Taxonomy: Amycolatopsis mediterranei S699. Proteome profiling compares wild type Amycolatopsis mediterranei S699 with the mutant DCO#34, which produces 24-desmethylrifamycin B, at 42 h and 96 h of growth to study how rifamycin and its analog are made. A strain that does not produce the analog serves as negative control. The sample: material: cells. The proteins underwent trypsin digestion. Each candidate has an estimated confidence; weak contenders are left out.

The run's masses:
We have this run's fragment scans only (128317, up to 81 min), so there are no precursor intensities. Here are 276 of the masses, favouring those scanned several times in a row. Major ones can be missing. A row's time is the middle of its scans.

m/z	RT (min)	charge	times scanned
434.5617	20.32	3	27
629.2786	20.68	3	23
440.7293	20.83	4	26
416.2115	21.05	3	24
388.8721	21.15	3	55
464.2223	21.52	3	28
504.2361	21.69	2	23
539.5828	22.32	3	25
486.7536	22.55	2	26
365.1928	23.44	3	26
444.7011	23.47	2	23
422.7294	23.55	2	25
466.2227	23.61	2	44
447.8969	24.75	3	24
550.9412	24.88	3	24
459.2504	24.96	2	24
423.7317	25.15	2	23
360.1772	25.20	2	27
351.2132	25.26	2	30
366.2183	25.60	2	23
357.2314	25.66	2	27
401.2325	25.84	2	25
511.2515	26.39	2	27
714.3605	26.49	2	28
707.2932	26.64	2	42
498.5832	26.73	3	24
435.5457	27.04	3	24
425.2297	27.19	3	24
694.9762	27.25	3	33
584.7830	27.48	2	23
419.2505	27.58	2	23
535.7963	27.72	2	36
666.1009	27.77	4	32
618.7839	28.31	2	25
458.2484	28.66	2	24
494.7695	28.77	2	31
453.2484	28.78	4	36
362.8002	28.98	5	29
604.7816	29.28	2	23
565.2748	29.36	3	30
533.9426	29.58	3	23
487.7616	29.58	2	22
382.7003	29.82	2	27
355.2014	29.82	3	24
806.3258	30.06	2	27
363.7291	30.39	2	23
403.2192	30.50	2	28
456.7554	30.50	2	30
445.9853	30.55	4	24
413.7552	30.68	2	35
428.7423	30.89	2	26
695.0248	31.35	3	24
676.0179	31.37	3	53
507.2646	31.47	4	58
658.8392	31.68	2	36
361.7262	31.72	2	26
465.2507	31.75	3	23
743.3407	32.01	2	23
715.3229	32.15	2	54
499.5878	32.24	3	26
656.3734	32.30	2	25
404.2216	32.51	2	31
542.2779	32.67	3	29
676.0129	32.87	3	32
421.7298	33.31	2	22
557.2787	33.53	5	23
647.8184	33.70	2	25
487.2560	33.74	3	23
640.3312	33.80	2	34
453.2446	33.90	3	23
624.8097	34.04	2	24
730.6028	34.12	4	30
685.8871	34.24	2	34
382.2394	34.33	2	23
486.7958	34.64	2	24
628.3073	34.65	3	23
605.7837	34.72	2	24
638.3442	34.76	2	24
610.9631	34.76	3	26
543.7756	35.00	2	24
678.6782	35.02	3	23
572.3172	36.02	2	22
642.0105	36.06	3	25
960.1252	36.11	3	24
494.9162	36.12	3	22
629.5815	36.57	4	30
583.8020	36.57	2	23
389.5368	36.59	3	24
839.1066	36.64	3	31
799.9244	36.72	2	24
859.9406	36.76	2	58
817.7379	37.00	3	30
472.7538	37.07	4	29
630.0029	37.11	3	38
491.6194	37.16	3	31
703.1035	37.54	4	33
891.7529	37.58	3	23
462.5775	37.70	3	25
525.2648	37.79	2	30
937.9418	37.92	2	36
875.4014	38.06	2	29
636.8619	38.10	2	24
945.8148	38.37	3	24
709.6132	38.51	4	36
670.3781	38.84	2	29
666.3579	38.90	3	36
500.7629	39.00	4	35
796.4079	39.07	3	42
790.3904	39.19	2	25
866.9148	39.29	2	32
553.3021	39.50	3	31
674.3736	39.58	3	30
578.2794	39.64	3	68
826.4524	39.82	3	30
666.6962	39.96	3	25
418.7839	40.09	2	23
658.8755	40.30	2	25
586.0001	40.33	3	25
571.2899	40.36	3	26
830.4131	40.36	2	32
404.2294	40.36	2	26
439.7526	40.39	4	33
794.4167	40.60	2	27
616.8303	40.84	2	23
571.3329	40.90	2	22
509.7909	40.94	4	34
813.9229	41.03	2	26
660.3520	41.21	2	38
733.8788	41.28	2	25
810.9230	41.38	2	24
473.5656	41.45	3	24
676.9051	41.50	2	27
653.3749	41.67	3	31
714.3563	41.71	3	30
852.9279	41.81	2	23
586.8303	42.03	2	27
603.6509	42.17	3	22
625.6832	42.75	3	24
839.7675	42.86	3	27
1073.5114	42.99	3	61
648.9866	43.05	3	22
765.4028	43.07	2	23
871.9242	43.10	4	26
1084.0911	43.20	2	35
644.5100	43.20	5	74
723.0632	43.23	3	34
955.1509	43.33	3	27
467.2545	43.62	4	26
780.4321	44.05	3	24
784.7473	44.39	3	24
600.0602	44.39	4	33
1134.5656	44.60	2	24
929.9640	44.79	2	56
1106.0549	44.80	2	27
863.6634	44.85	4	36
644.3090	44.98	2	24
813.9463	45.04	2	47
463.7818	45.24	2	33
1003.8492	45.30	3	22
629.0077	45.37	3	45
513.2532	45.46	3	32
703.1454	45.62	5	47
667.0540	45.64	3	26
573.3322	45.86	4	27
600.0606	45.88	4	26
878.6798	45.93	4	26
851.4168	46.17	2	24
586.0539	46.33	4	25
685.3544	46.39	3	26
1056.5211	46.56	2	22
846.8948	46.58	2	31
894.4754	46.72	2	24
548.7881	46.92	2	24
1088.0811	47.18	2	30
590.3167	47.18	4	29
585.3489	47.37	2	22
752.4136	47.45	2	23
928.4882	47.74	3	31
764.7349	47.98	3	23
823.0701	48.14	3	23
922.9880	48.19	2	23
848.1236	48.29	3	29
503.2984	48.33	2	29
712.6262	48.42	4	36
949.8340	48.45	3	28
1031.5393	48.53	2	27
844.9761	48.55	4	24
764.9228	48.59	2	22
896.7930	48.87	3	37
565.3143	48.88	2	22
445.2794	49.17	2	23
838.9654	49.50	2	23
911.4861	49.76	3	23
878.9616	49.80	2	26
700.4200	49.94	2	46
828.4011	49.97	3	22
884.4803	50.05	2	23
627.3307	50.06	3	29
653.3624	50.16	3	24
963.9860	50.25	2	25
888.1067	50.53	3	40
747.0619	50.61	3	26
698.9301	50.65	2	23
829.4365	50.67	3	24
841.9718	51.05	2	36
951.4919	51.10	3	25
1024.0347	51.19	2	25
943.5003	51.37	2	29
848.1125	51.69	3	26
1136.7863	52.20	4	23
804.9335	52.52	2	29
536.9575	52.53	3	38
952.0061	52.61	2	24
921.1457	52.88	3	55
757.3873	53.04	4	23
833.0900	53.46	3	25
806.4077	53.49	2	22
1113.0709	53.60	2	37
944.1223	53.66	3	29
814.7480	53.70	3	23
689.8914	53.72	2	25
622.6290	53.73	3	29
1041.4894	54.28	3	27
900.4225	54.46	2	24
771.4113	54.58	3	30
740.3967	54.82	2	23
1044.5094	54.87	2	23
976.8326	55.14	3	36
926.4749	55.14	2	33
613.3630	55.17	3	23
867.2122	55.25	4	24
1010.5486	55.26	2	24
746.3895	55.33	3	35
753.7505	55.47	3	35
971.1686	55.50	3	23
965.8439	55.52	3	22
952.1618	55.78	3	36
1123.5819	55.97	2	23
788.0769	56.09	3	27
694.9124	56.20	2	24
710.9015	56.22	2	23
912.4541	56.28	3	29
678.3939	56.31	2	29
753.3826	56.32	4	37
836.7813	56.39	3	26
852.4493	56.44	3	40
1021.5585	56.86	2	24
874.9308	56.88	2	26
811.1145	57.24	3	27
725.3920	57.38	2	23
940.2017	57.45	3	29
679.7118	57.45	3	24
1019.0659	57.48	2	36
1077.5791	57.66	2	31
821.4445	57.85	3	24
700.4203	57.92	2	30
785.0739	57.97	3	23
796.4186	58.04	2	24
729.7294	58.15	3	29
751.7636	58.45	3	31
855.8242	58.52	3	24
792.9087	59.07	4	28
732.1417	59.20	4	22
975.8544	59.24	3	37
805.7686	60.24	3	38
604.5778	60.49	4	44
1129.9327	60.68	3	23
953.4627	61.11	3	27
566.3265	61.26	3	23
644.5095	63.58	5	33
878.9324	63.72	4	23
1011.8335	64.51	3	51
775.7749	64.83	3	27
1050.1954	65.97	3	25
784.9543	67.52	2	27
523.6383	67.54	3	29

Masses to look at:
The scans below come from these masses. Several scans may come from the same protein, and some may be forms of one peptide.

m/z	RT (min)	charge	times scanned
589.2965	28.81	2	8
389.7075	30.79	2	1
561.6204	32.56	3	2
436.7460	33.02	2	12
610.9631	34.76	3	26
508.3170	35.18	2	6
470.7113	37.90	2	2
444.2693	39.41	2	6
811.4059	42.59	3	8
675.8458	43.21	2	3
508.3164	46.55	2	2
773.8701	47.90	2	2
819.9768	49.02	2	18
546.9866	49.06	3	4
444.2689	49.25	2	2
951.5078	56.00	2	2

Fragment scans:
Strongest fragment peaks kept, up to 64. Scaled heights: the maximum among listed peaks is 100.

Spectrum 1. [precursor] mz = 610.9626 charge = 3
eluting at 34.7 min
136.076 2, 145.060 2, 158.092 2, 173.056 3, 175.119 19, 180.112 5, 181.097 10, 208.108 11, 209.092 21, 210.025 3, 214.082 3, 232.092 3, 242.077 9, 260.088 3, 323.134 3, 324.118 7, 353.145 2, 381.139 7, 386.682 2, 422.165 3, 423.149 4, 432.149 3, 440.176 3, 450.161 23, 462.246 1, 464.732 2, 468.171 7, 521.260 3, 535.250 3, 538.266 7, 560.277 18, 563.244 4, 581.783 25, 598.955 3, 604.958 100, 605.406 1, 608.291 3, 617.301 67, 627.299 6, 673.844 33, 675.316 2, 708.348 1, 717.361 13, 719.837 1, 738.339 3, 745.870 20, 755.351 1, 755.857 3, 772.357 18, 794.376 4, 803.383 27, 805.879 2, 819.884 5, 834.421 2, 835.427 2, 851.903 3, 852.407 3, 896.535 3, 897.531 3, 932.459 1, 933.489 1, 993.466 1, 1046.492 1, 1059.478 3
Fragment annotation: {"y1 +R": 175.119, "y5": 560.277, "y7 +PD": 772.357, "y7^2": 386.682, "y8^2 +R": 464.732, "y9^2 +F": 538.266, "y10^2 +S": 581.783, "y11^2 +A": 617.301, "y12^2 +I": 673.844, "y13^2 +S": 717.361, "y14^2 +G": 745.870, "y15^2 +D": 803.383, "y16^2 +P": 851.903, "y1-NH3": 158.092, "y11-H2O^2": 608.291, "y13-H2O^2": 708.348, "y15-H2O^2": 794.376, "b2-H2O": 208.108, "b2-NH3": 209.092, "b3-H2O": 323.134, "b3-NH3": 324.118, "b4-NH3": 381.139, "b5-NH3": 468.171, "b8-H2O": 738.339, "b10-H2O^2": 521.260, "b12-H2O^2": 627.299, "b14-H2O^2": 719.837, "b15-H2O^2": 755.351, "b16-H2O^2": 819.884, "precursor-H2O^3": 604.958, "internal GS": 145.060, "internal DG": 173.056, "internal DGS-H2O": 242.077, "internal DGS": 260.088, "internal ASFR": 462.246, "y16^2+i": 852.407}
Top candidate: QPDGSIASFRPDANAER
ID confidence: secure, 99%
Source protein: Branched-chain-amino-acid aminotransferase (RAM_11100, A0A9R0U7N7)

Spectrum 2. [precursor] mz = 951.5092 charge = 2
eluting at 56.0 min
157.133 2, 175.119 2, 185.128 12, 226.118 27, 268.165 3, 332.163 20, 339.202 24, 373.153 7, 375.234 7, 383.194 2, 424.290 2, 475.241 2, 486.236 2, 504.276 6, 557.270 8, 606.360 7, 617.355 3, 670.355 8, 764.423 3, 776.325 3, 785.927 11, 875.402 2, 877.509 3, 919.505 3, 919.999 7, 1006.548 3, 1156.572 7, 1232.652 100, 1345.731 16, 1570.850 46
Fragment annotation: {"y1 +R": 175.119, "y3 +SL": 375.234, "y4 +E": 504.276, "y5 +L": 617.355, "y6 +F": 764.423, "y7 +L": 877.509, "y8 +E": 1006.548, "y10 +PE": 1232.652, "y11 +L": 1345.731, "y13 +PQ": 1570.850, "y13^2": 785.927, "b2 +LA": 185.128, "b3 +M[Oxidation]": 332.163, "b5 +PQ": 557.270, "b6 +L": 670.355, "b3-CH4SO": 268.165, "b6-CH4SO": 606.360, "a2": 157.133, "precursor-CH4SO^2": 919.505, "internal PQ": 226.118, "internal PQL": 339.202, "internal M[Oxidation]PQ": 373.153, "internal M[Oxidation]PQL": 486.236, "precursor-CH4SO^2+i": 919.999}
Top candidate: LAM[Oxidation]PQLPEELFLESLR
ID confidence: secure, 99%
Source protein: Branched-chain-amino-acid aminotransferase (RAM_11100, A0A9R0U7N7)

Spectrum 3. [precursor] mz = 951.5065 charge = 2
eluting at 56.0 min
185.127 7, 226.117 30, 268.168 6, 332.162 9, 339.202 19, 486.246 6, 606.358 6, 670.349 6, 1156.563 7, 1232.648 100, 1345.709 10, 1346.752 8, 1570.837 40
The same precursor as scan 2 and at about the same time. Recurring here: scan 2's b2, b3, b6, y10 and y13.
Fragment annotation: {"y10": 1232.648, "y13 +PQL": 1570.837, "b2 +LA": 185.127, "b3 +M[Oxidation]": 332.162, "b6 +PQL": 670.349, "b6-CH4SO": 606.358, "internal PQ": 226.117, "internal PQL": 339.202}
Top candidate: LAM[Oxidation]PQLPEELFLESLR
ID confidence: uncertain, 60%
Source protein: Branched-chain-amino-acid aminotransferase (RAM_11100, A0A9R0U7N7), if the peptide is right

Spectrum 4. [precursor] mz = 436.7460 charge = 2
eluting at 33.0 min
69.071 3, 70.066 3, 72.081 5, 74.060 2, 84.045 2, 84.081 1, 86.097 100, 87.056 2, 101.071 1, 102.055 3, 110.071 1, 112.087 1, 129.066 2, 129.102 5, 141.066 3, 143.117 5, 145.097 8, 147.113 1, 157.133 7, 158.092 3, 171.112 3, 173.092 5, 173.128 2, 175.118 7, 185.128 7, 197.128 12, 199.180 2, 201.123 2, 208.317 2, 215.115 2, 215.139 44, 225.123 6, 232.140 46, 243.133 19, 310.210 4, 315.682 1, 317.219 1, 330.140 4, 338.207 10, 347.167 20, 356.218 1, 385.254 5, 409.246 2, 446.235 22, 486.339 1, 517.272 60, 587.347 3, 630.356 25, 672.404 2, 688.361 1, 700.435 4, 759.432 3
Fragment annotation: {"y1 +R": 175.118, "y2 +G": 232.140, "y3 +D": 347.167, "y4 +V": 446.235, "y5 +A": 517.272, "y6 +I": 630.356, "y6^2": 315.682, "b2 +EL": 243.133, "b3 +I": 356.218, "y1-NH3": 158.092, "y2-NH3": 215.115, "y3-NH3": 330.140, "b2-H2O": 225.123, "b3-H2O": 338.207, "b4-H2O": 409.246, "a1": 102.055, "a2": 215.139, "internal AV-CO": 143.117, "internal IA-CO": 157.133, "internal AV": 171.112, "internal IA": 185.128, "immonium V": 72.081, "immonium E-H2O": 84.045, "immonium L/I": 86.097, "immonium R-NH3": 112.087}
Top candidate: ELIAVDGR
ID confidence: secure, 99%
Source protein: Branched-chain-amino-acid aminotransferase (RAM_11100, A0A9R0U7N7)

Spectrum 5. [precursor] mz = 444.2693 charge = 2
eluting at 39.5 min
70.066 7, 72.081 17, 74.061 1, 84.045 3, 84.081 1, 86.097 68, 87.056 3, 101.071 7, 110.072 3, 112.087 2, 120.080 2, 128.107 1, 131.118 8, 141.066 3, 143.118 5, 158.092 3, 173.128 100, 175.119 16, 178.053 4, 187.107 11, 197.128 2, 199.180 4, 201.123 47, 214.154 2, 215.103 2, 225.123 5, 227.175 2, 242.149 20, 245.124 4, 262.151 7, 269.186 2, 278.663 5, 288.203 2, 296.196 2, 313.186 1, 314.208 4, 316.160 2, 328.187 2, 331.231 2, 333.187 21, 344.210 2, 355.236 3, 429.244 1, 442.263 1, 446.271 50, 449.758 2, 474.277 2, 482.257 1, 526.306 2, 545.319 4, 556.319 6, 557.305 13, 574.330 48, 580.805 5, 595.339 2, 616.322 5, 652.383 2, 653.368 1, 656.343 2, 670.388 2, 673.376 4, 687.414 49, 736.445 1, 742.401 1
Fragment annotation: {"y1 +R": 175.119, "y2 +S": 262.151, "y3 +A": 333.187, "y4 +L": 446.271, "y5 +Q": 574.330, "y6 +L": 687.414, "y6^2": 344.210, "b2 +SL": 201.123, "b3 +L": 314.208, "b4 +Q": 442.263, "y1-NH3": 158.092, "y2-NH3": 245.124, "y3-NH3": 316.160, "y4-NH3": 429.244, "y5-H2O": 556.319, "y5-NH3": 557.305, "y5-H2O^2": 278.663, "y6-NH3": 670.388, "b3-H2O": 296.196, "a2": 173.128, "internal LL-CO": 199.180, "internal LQ-CO": 214.154, "internal LL": 227.175, "internal LQ": 242.149, "internal QLA": 313.186, "internal LLQ": 355.236, "immonium Q-NH3": 84.045, "immonium L/I": 86.097, "immonium Q": 101.071, "immonium R-NH3": 112.087}
Top candidate: SLLQLASR
ID confidence: secure, 99%
Source protein: Branched-chain-amino-acid aminotransferase (RAM_11100, A0A9R0U7N7)

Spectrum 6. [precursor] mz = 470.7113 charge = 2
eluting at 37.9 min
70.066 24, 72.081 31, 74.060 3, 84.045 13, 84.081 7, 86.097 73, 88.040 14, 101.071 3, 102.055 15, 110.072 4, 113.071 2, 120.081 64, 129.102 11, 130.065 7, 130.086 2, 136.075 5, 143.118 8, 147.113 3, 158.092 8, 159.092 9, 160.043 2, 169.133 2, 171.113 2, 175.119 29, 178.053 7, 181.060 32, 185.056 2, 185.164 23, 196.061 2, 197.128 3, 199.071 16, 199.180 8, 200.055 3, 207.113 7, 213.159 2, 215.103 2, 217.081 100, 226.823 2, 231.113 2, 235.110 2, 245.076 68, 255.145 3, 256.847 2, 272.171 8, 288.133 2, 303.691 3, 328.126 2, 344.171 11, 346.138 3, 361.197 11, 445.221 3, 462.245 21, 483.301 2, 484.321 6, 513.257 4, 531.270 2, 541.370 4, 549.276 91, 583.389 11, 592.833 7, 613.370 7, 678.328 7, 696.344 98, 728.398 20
Fragment annotation: {"y1 +R": 175.119, "y2 +W": 361.197, "y3 +T": 462.245, "y4 +S": 549.276, "y5 +F": 696.344, "b2 +DE": 245.076, "y1-NH3": 158.092, "y2-NH3": 344.171, "y3-NH3": 445.221, "y4-H2O": 531.270, "y5-H2O": 678.328, "a1": 88.040, "a2": 217.081, "internal TW": 288.133, "immonium T": 74.060, "immonium E-H2O": 84.045, "immonium E": 102.055, "immonium F": 120.081, "immonium W": 159.092}
Top candidate: DEFSTWR
ID confidence: secure, 99%
Source protein: DUF885 domain-containing protein (RAM_11845, A0A9R0U7N8)

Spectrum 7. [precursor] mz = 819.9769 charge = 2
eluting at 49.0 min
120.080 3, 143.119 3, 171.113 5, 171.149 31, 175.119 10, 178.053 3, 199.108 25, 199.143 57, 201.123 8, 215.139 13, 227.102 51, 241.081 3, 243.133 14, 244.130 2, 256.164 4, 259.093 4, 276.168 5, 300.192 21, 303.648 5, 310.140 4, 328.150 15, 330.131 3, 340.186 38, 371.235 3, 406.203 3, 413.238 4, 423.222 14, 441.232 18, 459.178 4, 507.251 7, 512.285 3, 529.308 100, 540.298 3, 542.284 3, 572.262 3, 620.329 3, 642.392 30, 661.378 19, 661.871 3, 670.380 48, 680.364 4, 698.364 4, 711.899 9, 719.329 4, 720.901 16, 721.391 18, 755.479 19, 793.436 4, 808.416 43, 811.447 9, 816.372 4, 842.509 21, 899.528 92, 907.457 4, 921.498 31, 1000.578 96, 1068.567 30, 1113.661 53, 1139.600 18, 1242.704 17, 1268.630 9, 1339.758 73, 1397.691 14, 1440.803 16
Fragment annotation: {"y1 +R": 175.119, "y2 +T": 276.168, "y5 +PGV": 529.308, "y6 +L": 642.392, "y7 +L": 755.479, "y8 +S": 842.509, "y9 +G": 899.528, "y10 +T": 1000.578, "y11 +L": 1113.661, "y12 +E": 1242.704, "y13 +P": 1339.758, "y13^2": 670.380, "y14 +T": 1440.803, "y14^2": 720.901, "b2 +VV": 199.143, "b3 +T": 300.192, "y5-NH3": 512.285, "y13-H2O^2": 661.378, "y13-NH3^2": 661.871, "y14-H2O^2": 711.899, "a2": 171.149, "internal TP-CO": 171.113, "internal TP": 199.108, "internal VT": 201.123, "internal LT": 215.139, "internal PE": 227.102, "internal TPE-H2O": 310.140, "internal TPE": 328.150, "internal PEL": 340.186, "internal TPEL": 441.232}
Top candidate: VVTPELTGSLLPGVTR
ID confidence: secure, 99%
Source protein: Branched-chain-amino-acid aminotransferase (RAM_11100, A0A9R0U7N7)
Probable second peptide in the scan: IEEEAFLSTLTSGSR, charge 2, m/z 820.41; its peaks: b2 243.133, y4 406.203, y5 507.251, y8 808.416, y9 921.498, y10 1068.567, y11 1139.600, y13 1397.691

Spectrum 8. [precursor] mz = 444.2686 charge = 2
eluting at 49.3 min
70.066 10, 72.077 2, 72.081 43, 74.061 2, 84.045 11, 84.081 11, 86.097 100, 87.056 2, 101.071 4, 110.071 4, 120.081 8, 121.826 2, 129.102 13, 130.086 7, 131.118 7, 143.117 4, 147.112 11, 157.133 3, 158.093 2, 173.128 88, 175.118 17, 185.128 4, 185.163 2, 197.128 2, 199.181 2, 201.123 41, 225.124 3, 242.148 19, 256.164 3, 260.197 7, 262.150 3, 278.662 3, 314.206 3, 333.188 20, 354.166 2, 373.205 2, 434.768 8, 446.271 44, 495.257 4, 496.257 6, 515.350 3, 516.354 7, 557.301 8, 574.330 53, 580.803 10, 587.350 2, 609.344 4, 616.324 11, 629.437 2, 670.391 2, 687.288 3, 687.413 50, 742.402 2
The same precursor as scan 5, but 10 min later. The peaks in common include that scan's b2, b3, y1, y2, y3, y4, y5 and y6.
Fragment annotation: {"y1 +R": 175.118, "y2 +S": 262.150, "y3 +A": 333.188, "y4 +L": 446.271, "y5 +Q": 574.330, "y6 +L": 687.413, "b2 +SL": 201.123, "b3 +L": 314.206, "y1-NH3": 158.093, "y5-NH3": 557.301, "y5-H2O^2": 278.662, "y6-NH3": 670.391, "a2": 173.128, "internal LA-CO": 157.133, "internal LA": 185.128, "internal LQ": 242.148, "immonium Q-NH3": 84.045, "immonium L/I": 86.097, "immonium Q": 101.071}
Top candidate: SLLQLASR
ID confidence: secure, 99%
Source protein: Branched-chain-amino-acid aminotransferase (RAM_11100, A0A9R0U7N7)

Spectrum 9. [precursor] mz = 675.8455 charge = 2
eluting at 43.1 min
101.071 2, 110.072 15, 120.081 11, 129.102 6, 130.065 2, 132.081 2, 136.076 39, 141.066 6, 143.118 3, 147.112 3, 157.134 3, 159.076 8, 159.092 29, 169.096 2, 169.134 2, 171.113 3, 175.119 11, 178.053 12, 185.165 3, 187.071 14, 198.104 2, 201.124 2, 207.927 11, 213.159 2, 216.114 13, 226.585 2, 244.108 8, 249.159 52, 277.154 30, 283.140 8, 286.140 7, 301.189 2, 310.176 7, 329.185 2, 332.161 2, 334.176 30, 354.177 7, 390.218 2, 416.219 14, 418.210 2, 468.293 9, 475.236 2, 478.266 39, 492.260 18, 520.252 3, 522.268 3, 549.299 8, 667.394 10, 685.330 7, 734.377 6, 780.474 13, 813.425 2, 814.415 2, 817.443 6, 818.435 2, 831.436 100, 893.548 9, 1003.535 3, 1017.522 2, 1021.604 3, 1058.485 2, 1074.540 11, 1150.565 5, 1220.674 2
Fragment annotation: {"y1 +K": 147.112, "y2 +Y": 310.176, "y4 +PA": 478.266, "y5 +A": 549.299, "y7 +GQ": 734.377, "y8 +P": 831.436, "y8^2": 416.219, "y9 +W": 1017.522, "y10 +G": 1074.540, "b2 +YL": 277.154, "b3 +G": 334.176, "b4 +W": 520.252, "y1-H2O": 129.102, "y8-NH3": 814.415, "a2": 249.159, "a4": 492.260, "internal LG-CO": 143.118, "internal AP": 169.096, "internal LG": 171.113, "internal GW-CO": 216.114, "internal GW": 244.108, "internal PGQ": 283.140, "internal PAY": 332.161, "internal PGQA": 354.177, "internal PGQAPA": 522.268, "immonium Q": 101.071, "immonium Y": 136.076, "immonium W": 159.092}
Top candidate: YLGWPGQAPAYK
ID confidence: secure, 99%
Source protein: DUF885 domain-containing protein (RAM_11845, A0A9R0U7N8)

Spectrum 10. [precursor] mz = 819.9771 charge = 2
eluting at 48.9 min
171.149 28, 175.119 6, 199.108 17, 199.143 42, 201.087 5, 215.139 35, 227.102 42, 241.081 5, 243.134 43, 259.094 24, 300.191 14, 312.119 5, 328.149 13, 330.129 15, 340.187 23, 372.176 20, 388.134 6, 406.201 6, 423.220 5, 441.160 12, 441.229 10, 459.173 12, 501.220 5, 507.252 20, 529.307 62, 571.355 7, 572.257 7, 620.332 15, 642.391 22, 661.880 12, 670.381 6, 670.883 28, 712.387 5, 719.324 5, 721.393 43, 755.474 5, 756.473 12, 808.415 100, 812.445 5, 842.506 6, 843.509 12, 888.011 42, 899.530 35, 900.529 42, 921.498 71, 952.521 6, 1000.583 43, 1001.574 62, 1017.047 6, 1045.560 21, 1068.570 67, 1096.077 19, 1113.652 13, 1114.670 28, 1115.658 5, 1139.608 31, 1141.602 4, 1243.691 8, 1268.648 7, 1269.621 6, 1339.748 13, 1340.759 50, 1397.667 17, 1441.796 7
The same precursor as scan 7 and at about the same time. Recurring here: scan 7's y6, y7, y8, y9, y10, y11, y13 and y13^2.
Fragment annotation: {"y1 +R": 175.119, "y5": 529.307, "y6 +L": 642.391, "y7 +L": 755.474, "y8 +S": 842.506, "y9 +G": 899.530, "y10 +T": 1000.583, "y11 +L": 1113.652, "y13 +PE": 1339.748, "y13^2": 670.381, "b2 +VV": 199.143, "b3 +T": 300.191, "y14-NH3^2": 712.387, "a2": 171.149, "internal TPE": 328.149, "internal PEL": 340.187}
Top candidate: VVTPELTGSLLPGVTR
ID confidence: secure, 99%
Source protein: Branched-chain-amino-acid aminotransferase (RAM_11100, A0A9R0U7N7)
Probable second peptide in the scan: IEEEAFLSTLTSGSR, charge 2, m/z 820.41; its peaks: b2 243.134, b3 372.176, y4 406.201, b4 501.220, y5 507.252, b5 572.257, y6 620.332, b6 719.324, y8 808.415, y9 921.498, y10 1068.570, y11 1139.608, y12 1268.648

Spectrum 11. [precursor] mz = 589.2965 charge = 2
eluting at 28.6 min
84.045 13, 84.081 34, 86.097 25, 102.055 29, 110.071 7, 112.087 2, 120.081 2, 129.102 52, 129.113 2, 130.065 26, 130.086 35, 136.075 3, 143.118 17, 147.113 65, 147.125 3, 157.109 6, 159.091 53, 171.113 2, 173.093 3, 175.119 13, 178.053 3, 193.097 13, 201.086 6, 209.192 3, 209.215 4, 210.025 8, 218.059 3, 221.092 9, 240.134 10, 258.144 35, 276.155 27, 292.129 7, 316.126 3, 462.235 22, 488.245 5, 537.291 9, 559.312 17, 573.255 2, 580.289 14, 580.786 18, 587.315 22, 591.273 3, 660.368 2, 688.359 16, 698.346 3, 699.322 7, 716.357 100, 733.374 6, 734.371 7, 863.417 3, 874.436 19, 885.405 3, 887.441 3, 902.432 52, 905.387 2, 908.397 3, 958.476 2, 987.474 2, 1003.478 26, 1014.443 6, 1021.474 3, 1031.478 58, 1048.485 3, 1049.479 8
Fragment annotation: {"y1 +K": 147.113, "y2 +E": 276.155, "y3 +W": 462.235, "y4 +E": 591.273, "y7 +STE": 908.397, "y8 +I": 1021.474, "b5": 587.315, "b6 +E": 716.357, "b7 +W": 902.432, "b8 +E": 1031.478, "y1-H2O": 129.102, "y1-NH3": 130.086, "y2-H2O": 258.144, "y8-H2O": 1003.478, "b6-H2O": 698.346, "b6-NH3": 699.322, "b7-NH3": 885.405, "b8-NH3": 1014.443, "a1": 129.113, "a6": 688.359, "a7": 874.436, "precursor-H2O^2": 580.289, "precursor-NH3^2": 580.786, "internal EW": 316.126, "immonium E-H2O": 84.045, "immonium K-NH3": 84.081, "immonium L/I": 86.097, "immonium E": 102.055, "immonium R-NH3": 112.087, "immonium W": 159.091}
Top candidate: RISTEEWEK
ID confidence: secure, 99%
Source protein: Branched-chain-amino-acid aminotransferase (RAM_11100, A0A9R0U7N7)

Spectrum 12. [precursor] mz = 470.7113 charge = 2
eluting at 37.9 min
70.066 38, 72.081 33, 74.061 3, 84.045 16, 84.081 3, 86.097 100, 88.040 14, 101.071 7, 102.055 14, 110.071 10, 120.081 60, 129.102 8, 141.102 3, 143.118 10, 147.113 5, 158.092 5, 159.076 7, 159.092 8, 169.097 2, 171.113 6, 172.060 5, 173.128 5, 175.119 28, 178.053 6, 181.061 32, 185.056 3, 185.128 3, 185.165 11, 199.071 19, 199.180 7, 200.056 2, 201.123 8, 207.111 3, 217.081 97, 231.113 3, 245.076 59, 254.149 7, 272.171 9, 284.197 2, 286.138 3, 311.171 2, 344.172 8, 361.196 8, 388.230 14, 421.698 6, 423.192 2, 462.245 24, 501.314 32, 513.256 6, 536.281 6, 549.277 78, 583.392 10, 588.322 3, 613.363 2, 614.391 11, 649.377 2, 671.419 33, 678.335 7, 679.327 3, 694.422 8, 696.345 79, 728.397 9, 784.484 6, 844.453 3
Same precursor as scan 6 and at about the same time. Recurring here: that scan's b2, y1, y2, y3, y4 and y5.
Fragment annotation: {"y1 +R": 175.119, "y2 +W": 361.196, "y3 +T": 462.245, "y4 +S": 549.277, "y5 +F": 696.345, "b2 +DE": 245.076, "y1-NH3": 158.092, "y2-NH3": 344.172, "y5-H2O": 678.335, "a1": 88.040, "a2": 217.081, "immonium T": 74.061, "immonium E-H2O": 84.045, "immonium E": 102.055, "immonium F": 120.081, "immonium W": 159.092}
Top candidate: DEFSTWR
ID confidence: secure, 99%
Source protein: DUF885 domain-containing protein (RAM_11845, A0A9R0U7N8)

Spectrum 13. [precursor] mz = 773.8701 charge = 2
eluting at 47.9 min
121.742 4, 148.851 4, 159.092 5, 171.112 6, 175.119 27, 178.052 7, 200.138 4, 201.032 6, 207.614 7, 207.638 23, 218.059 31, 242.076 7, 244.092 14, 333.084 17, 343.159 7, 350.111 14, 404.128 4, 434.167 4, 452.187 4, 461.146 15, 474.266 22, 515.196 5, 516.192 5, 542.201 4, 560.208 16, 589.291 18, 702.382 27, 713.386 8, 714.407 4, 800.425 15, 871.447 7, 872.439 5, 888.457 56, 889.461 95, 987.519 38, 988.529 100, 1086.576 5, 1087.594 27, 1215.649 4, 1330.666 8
Fragment annotation: {"y1 +R": 175.119, "y4 +AVE": 474.266, "y5 +D": 589.291, "y6 +L": 702.382, "y7 +W": 888.457, "y8 +V": 987.519, "y9 +V": 1086.576, "b2 +GC[Carbamidomethyl]": 218.059, "b3 +D": 333.084, "b4 +Q": 461.146, "b5 +V": 560.208, "b5-H2O": 542.201, "internal AV": 171.112, "internal DQ": 244.092, "internal DQV": 343.159, "immonium W": 159.092}
Top candidate: GC[Carbamidomethyl]DQVVWLDAVER
ID confidence: secure, 99%
Source protein: Branched-chain-amino-acid aminotransferase (RAM_11100, A0A9R0U7N7)

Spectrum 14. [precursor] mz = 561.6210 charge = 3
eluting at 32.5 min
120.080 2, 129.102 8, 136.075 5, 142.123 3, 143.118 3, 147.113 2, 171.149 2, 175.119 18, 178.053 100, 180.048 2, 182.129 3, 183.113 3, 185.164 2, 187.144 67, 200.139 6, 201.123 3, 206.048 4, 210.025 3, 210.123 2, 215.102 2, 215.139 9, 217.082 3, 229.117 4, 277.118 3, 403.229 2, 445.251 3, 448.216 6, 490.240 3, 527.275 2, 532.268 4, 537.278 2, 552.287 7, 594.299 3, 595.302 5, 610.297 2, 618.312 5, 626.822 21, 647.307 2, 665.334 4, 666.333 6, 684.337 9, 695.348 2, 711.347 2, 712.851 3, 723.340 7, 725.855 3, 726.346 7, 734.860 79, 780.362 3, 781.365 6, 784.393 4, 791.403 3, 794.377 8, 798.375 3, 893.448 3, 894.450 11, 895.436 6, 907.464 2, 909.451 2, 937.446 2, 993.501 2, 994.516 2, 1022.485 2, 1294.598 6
Fragment annotation: {"y1 +R": 175.119, "y3 +ID": 403.229, "y4 +E": 532.268, "y8^2": 527.275, "y10^2 +QA": 626.822, "y11^2 +D": 684.337, "y12^2 +T": 734.860, "y12^3": 490.240, "y13^2 +I": 791.403, "b2 +TI": 215.139, "y10-NH3^2": 618.312, "y12-H2O^2": 725.855, "y12-NH3^2": 726.346, "a2": 187.144, "internal ID-CO": 201.123, "internal TD": 217.082, "internal ID": 229.117}
Top candidate: TITDQAHIRDEIDR
ID confidence: secure, 99%
Source protein: DUF885 domain-containing protein (RAM_11845, A0A9R0U7N8)
Probable second peptide in the scan: QVLDAGAAYGR, charge 2, m/z 560.79; its peaks: y5 537.278, y6 594.299, y7 665.334, y8 780.362, y9 893.448

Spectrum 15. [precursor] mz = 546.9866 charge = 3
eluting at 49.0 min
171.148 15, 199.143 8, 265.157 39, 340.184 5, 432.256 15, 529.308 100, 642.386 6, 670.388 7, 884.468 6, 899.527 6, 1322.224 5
Same neutral mass as scan 7, in a different charge state and at about the same time. Recurring here: that scan's b2, y5, y6 and y9.
Fragment annotation: {"y4": 432.256, "y5 +P": 529.308, "y5^2": 265.157, "y6 +L": 642.386, "y9 +GSL": 899.527, "b2 +VV": 199.143, "b9": 884.468, "a2": 171.148, "internal PEL": 340.184}
Top candidate: VVTPELTGSLLPGVTR
ID confidence: probable, 90%
Source protein: Branched-chain-amino-acid aminotransferase (RAM_11100, A0A9R0U7N7)

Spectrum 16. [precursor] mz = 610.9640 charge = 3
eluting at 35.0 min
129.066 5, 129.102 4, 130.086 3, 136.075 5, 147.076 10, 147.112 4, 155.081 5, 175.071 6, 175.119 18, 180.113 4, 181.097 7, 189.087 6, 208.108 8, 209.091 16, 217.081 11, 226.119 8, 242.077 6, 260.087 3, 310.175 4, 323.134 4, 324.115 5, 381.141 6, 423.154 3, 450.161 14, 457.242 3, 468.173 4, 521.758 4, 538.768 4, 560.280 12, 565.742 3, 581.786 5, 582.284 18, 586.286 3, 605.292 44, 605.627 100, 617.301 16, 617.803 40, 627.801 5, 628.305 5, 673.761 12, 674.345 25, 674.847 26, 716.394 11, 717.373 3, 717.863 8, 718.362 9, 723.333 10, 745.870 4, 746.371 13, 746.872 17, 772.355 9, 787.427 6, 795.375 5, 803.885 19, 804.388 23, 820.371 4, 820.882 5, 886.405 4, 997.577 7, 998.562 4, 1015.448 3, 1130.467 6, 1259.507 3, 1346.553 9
Same precursor as scan 1 and at about the same time. The peaks in common include that scan's y1, y5, y7, y10^2, y11^2 and y14^2.
Fragment annotation: {"y1 +R": 175.119, "y5": 560.280, "y7 +PD": 772.355, "y10^2 +SFR": 581.786, "y11^2 +A": 617.301, "y14^2 +GSI": 745.870, "b2 +QP": 226.119, "b2-H2O": 208.108, "b2-NH3": 209.091, "b3-H2O": 323.134, "b3-NH3": 324.115, "b4-NH3": 381.141, "b5-NH3": 468.173, "b16-NH3^2": 820.371, "precursor-NH3^3": 605.292, "internal DGS-H2O": 242.077, "internal DGS": 260.087}
Top candidate: QPDGSIASFRPDANAER
ID confidence: secure, 99%
Source protein: Branched-chain-amino-acid aminotransferase (RAM_11100, A0A9R0U7N7)

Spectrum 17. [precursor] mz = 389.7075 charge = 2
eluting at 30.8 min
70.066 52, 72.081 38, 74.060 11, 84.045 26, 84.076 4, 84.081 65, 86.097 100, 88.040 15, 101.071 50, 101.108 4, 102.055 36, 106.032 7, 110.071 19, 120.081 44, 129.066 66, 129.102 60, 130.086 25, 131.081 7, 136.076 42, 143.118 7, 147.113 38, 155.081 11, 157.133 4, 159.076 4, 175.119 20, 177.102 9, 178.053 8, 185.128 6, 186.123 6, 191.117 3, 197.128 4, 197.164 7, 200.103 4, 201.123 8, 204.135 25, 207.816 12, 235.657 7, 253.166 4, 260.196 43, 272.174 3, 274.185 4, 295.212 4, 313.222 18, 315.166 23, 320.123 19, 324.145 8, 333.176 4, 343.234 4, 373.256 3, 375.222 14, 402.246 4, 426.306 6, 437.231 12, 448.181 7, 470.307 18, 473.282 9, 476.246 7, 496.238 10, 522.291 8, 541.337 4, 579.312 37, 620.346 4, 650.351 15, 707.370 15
Fragment annotation: {"y1 +K": 147.113, "y2 +I": 260.196, "y3 +D": 375.222, "y4 +F": 522.291, "y5 +G": 579.312, "y6 +A": 650.351, "y7 +G": 707.370, "b2 +AG": 129.066, "b3 +A": 200.103, "y1-H2O": 129.102, "y1-NH3": 130.086, "a2": 101.071, "internal GFD": 320.123, "immonium K-NH3": 84.081, "immonium L/I": 86.097, "immonium D": 88.040, "immonium K": 101.108, "immonium F": 120.081}
Top candidate: AGAGFDIK
ID confidence: secure, 99%
Source protein: DUF885 domain-containing protein (RAM_11845, A0A9R0U7N8)

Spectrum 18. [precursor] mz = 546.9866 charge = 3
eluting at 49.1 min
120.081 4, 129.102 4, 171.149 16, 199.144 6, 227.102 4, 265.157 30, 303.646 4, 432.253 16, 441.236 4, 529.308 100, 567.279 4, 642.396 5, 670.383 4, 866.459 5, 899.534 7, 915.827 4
Same precursor as scan 15 and at about the same time. Recurring here: scan 15's b2, y4, y5, y5^2, y6 and y9.
Fragment annotation: {"y4": 432.253, "y5 +P": 529.308, "y5^2": 265.157, "y6 +L": 642.396, "y9 +GSL": 899.534, "y13^2": 670.383, "b2 +VV": 199.144, "b9-H2O": 866.459, "a2": 171.149, "internal PE": 227.102, "internal TPEL": 441.236}
Top candidate: VVTPELTGSLLPGVTR
ID confidence: probable, 90%
Source protein: Branched-chain-amino-acid aminotransferase (RAM_11100, A0A9R0U7N7)

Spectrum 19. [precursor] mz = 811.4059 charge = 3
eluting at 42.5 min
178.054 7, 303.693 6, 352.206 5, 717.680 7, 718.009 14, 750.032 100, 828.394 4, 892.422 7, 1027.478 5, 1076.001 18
Fragment annotation: {"y6^2": 352.206, "y14^2": 828.394, "y16^2 +GA": 892.422, "y20^2": 1027.478, "y21^2 +P": 1076.001, "y21^3": 717.680, "y22^3 +P": 750.032, "y21^3+i": 718.009}
Top candidate: IAPPGGGVGAYYTPPSEDFARPGR
ID confidence: uncertain, 60%
Source protein: DUF885 domain-containing protein (RAM_11845, A0A9R0U7N8), if the peptide is right

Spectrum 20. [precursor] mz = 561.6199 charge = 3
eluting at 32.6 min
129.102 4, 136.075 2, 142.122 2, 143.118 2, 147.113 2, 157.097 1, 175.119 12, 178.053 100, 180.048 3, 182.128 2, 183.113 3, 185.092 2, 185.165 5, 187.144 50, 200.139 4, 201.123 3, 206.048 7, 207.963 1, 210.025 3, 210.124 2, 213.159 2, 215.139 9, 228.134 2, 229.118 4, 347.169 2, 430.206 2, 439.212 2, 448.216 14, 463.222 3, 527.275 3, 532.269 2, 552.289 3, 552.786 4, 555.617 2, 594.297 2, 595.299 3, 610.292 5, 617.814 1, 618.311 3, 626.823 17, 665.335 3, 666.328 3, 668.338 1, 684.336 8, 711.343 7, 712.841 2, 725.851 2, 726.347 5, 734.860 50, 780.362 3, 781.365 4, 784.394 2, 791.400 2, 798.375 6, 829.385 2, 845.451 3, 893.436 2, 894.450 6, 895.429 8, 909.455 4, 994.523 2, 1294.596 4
Same precursor as scan 14 and at about the same time. Recurring here: that scan's b2, y1, y4, y8^2, y10^2, y11^2, y12^2 and y13^2.
Fragment annotation: {"y1 +R": 175.119, "y4 +EID": 532.269, "y8^2": 527.275, "y10^2 +QA": 626.823, "y11^2 +D": 684.336, "y12^2 +T": 734.860, "y13^2 +I": 791.400, "b2 +TI": 215.139, "y10-H2O^2": 617.814, "y10-NH3^2": 618.311, "y12-H2O^2": 725.851, "y12-NH3^2": 726.347, "a2": 187.144, "precursor-H2O^3": 555.617}
Top candidate: TITDQAHIRDEIDR
ID confidence: secure, 99%
Source protein: DUF885 domain-containing protein (RAM_11845, A0A9R0U7N8)

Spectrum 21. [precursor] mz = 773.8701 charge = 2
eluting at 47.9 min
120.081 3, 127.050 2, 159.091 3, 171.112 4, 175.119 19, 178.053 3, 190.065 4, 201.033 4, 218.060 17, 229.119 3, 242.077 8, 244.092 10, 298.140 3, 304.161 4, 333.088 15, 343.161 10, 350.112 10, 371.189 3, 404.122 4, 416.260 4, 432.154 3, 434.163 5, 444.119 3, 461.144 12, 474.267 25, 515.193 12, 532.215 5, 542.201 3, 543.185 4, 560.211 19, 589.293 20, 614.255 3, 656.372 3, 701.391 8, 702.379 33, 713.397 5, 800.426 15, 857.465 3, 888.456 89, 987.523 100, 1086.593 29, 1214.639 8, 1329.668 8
The same precursor as scan 13 and at about the same time. Shared peaks include that scan's b5, y1, y4, y5, y6, y7, y8 and y9.
Fragment annotation: {"y1 +R": 175.119, "y2 +E": 304.161, "y4 +AV": 474.267, "y5 +D": 589.293, "y6 +L": 702.379, "y7 +W": 888.456, "y8 +V": 987.523, "y9 +V": 1086.593, "y10 +Q": 1214.639, "y11 +D": 1329.668, "b2 +GC[Carbamidomethyl]": 218.060, "b3 +D": 333.088, "b4 +Q": 461.144, "b5 +V": 560.211, "b4-NH3": 444.119, "b5-H2O": 542.201, "b5-NH3": 543.185, "a2": 190.065, "a5": 532.215, "internal AV": 171.112, "internal LD": 229.119, "internal DQ": 244.092, "internal DQV": 343.161, "internal C[Carbamidomethyl]DQ": 404.122, "immonium W": 159.091}
Top candidate: GC[Carbamidomethyl]DQVVWLDAVER
ID confidence: secure, 99%
Source protein: Branched-chain-amino-acid aminotransferase (RAM_11100, A0A9R0U7N7)

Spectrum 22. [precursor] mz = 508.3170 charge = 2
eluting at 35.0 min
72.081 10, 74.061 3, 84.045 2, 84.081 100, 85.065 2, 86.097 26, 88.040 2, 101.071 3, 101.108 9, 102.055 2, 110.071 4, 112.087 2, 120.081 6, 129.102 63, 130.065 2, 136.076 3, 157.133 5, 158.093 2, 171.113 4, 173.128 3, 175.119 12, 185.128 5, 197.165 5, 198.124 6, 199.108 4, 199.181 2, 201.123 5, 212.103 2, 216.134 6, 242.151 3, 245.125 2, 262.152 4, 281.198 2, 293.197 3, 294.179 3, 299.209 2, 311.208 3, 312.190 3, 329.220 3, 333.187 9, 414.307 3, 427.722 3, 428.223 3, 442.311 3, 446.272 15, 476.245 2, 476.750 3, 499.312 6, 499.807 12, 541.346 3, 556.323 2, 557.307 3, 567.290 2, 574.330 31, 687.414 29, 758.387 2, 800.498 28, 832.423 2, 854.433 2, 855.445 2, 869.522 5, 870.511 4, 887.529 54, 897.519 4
Compared with scan 5, this peptide measures about 128.10 Da heavier. Shared peaks include scan 5's y1, y2, y3, y4, y5 and y6. Moved by the same mass: scan 5's b2 to 329.220 (b3 here).
Fragment annotation: {"y1 +R": 175.119, "y2 +S": 262.152, "y3 +A": 333.187, "y4 +L": 446.272, "y5 +Q": 574.330, "y6 +L": 687.414, "y7 +L": 800.498, "y8 +S": 887.529, "b2 +KS": 216.134, "b3 +L": 329.220, "y1-NH3": 158.093, "y2-NH3": 245.125, "y5-H2O": 556.323, "y5-NH3": 557.307, "y8-H2O": 869.522, "y8-NH3": 870.511, "b2-H2O": 198.124, "b2-NH3": 199.108, "b3-H2O": 311.208, "b3-NH3": 312.190, "a1": 101.108, "precursor-H2O^2": 499.312, "precursor-NH3^2": 499.807, "internal LA-CO": 157.133, "internal SL-CO": 173.128, "internal LA": 185.128, "internal SL": 201.123, "internal LQ": 242.151, "immonium Q-NH3": 84.045, "immonium K-NH3": 84.081, "immonium L/I": 86.097, "immonium Q": 101.071, "immonium R-NH3": 112.087}
Top candidate: KSLLQLASR
ID confidence: secure, 99%
Source protein: Branched-chain-amino-acid aminotransferase (RAM_11100, A0A9R0U7N7)

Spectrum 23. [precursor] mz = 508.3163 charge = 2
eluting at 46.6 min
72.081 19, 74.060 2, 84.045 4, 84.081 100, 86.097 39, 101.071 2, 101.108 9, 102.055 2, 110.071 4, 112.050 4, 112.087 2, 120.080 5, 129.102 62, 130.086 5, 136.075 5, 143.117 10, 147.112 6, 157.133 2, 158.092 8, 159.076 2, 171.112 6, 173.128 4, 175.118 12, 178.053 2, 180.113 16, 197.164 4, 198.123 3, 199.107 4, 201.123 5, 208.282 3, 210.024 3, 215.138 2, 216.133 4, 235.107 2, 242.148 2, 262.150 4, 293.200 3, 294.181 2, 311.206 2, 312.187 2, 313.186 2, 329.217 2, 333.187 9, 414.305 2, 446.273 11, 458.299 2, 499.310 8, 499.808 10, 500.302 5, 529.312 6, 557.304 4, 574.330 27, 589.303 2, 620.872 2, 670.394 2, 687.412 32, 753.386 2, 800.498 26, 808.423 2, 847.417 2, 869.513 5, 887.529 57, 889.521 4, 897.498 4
Same precursor as scan 22, but 12 min later. Recurring here: that scan's y1, y2, y3, y4, y5, y6, y7 and y8.
Fragment annotation: {"y1 +R": 175.118, "y2 +S": 262.150, "y3 +A": 333.187, "y4 +L": 446.273, "y5 +Q": 574.330, "y6 +L": 687.412, "y7 +L": 800.498, "y8 +S": 887.529, "b2 +KS": 216.133, "b3 +L": 329.217, "y1-NH3": 158.092, "y5-NH3": 557.304, "y8-H2O": 869.513, "b2-H2O": 198.123, "b2-NH3": 199.107, "b3-H2O": 311.206, "b3-NH3": 312.187, "a1": 101.108, "precursor-H2O^2": 499.310, "internal AS": 159.076, "internal SL-CO": 173.128, "internal SL": 201.123, "internal LQ": 242.148, "internal QLA": 313.186, "immonium Q-NH3": 84.045, "immonium K-NH3": 84.081, "immonium L/I": 86.097, "immonium Q": 101.071, "immonium R-NH3": 112.087, "precursor-H2O^2+i": 499.808}
Top candidate: KSLLQLASR
ID confidence: secure, 99%
Source protein: Branched-chain-amino-acid aminotransferase (RAM_11100, A0A9R0U7N7)

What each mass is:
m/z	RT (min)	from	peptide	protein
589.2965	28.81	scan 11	RISTEEWEK	Branched-chain-amino-acid aminotransferase (A0A9R0U7N7)
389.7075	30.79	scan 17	AGAGFDIK	DUF885 domain-containing protein (A0A9R0U7N8)
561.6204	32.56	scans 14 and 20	TITDQAHIRDEIDR	DUF885 domain-containing protein (A0A9R0U7N8)
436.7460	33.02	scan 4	ELIAVDGR	Branched-chain-amino-acid aminotransferase (A0A9R0U7N7)
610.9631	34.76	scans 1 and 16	QPDGSIASFRPDANAER	Branched-chain-amino-acid aminotransferase (A0A9R0U7N7)
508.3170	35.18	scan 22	KSLLQLASR	Branched-chain-amino-acid aminotransferase (A0A9R0U7N7)
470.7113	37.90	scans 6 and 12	DEFSTWR	DUF885 domain-containing protein (A0A9R0U7N8)
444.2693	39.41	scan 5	SLLQLASR	Branched-chain-amino-acid aminotransferase (A0A9R0U7N7)
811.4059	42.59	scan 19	IAPPGGGVGAYYTPPSEDFARPGR (uncertain)	DUF885 domain-containing protein (A0A9R0U7N8), if the peptide is right
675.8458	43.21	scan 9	YLGWPGQAPAYK	DUF885 domain-containing protein (A0A9R0U7N8)
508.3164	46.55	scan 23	KSLLQLASR	Branched-chain-amino-acid aminotransferase (A0A9R0U7N7)
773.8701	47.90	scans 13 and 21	GC[Carbamidomethyl]DQVVWLDAVER	Branched-chain-amino-acid aminotransferase (A0A9R0U7N7)
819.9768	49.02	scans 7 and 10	VVTPELTGSLLPGVTR	Branched-chain-amino-acid aminotransferase (A0A9R0U7N7)
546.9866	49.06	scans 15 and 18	VVTPELTGSLLPGVTR	Branched-chain-amino-acid aminotransferase (A0A9R0U7N7)
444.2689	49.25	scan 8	SLLQLASR	Branched-chain-amino-acid aminotransferase (A0A9R0U7N7)
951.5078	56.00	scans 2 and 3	LAM[Oxidation]PQLPEELFLESLR	Branched-chain-amino-acid aminotransferase (A0A9R0U7N7)

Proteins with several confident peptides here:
- Scans 1, 2, 4, 5, 7, 8, 10, 11, 13, 15, 16, 18, 21, 22 and 23: 8 peptides of Branched-chain-amino-acid aminotransferase (RAM_11100, A0A9R0U7N7). These scans cover residues 53-69, 77-100, 191-203, 226-250 and 259-267 of its 336 residues. Scan 3 may belong here too.
- Scans 6, 9, 12, 14, 17 and 20: 4 peptides of DUF885 domain-containing protein (RAM_11845, A0A9R0U7N8). These scans cover residues 359-365, 480-505 and 522-529 of its 554 residues. Scan 19 may belong here too.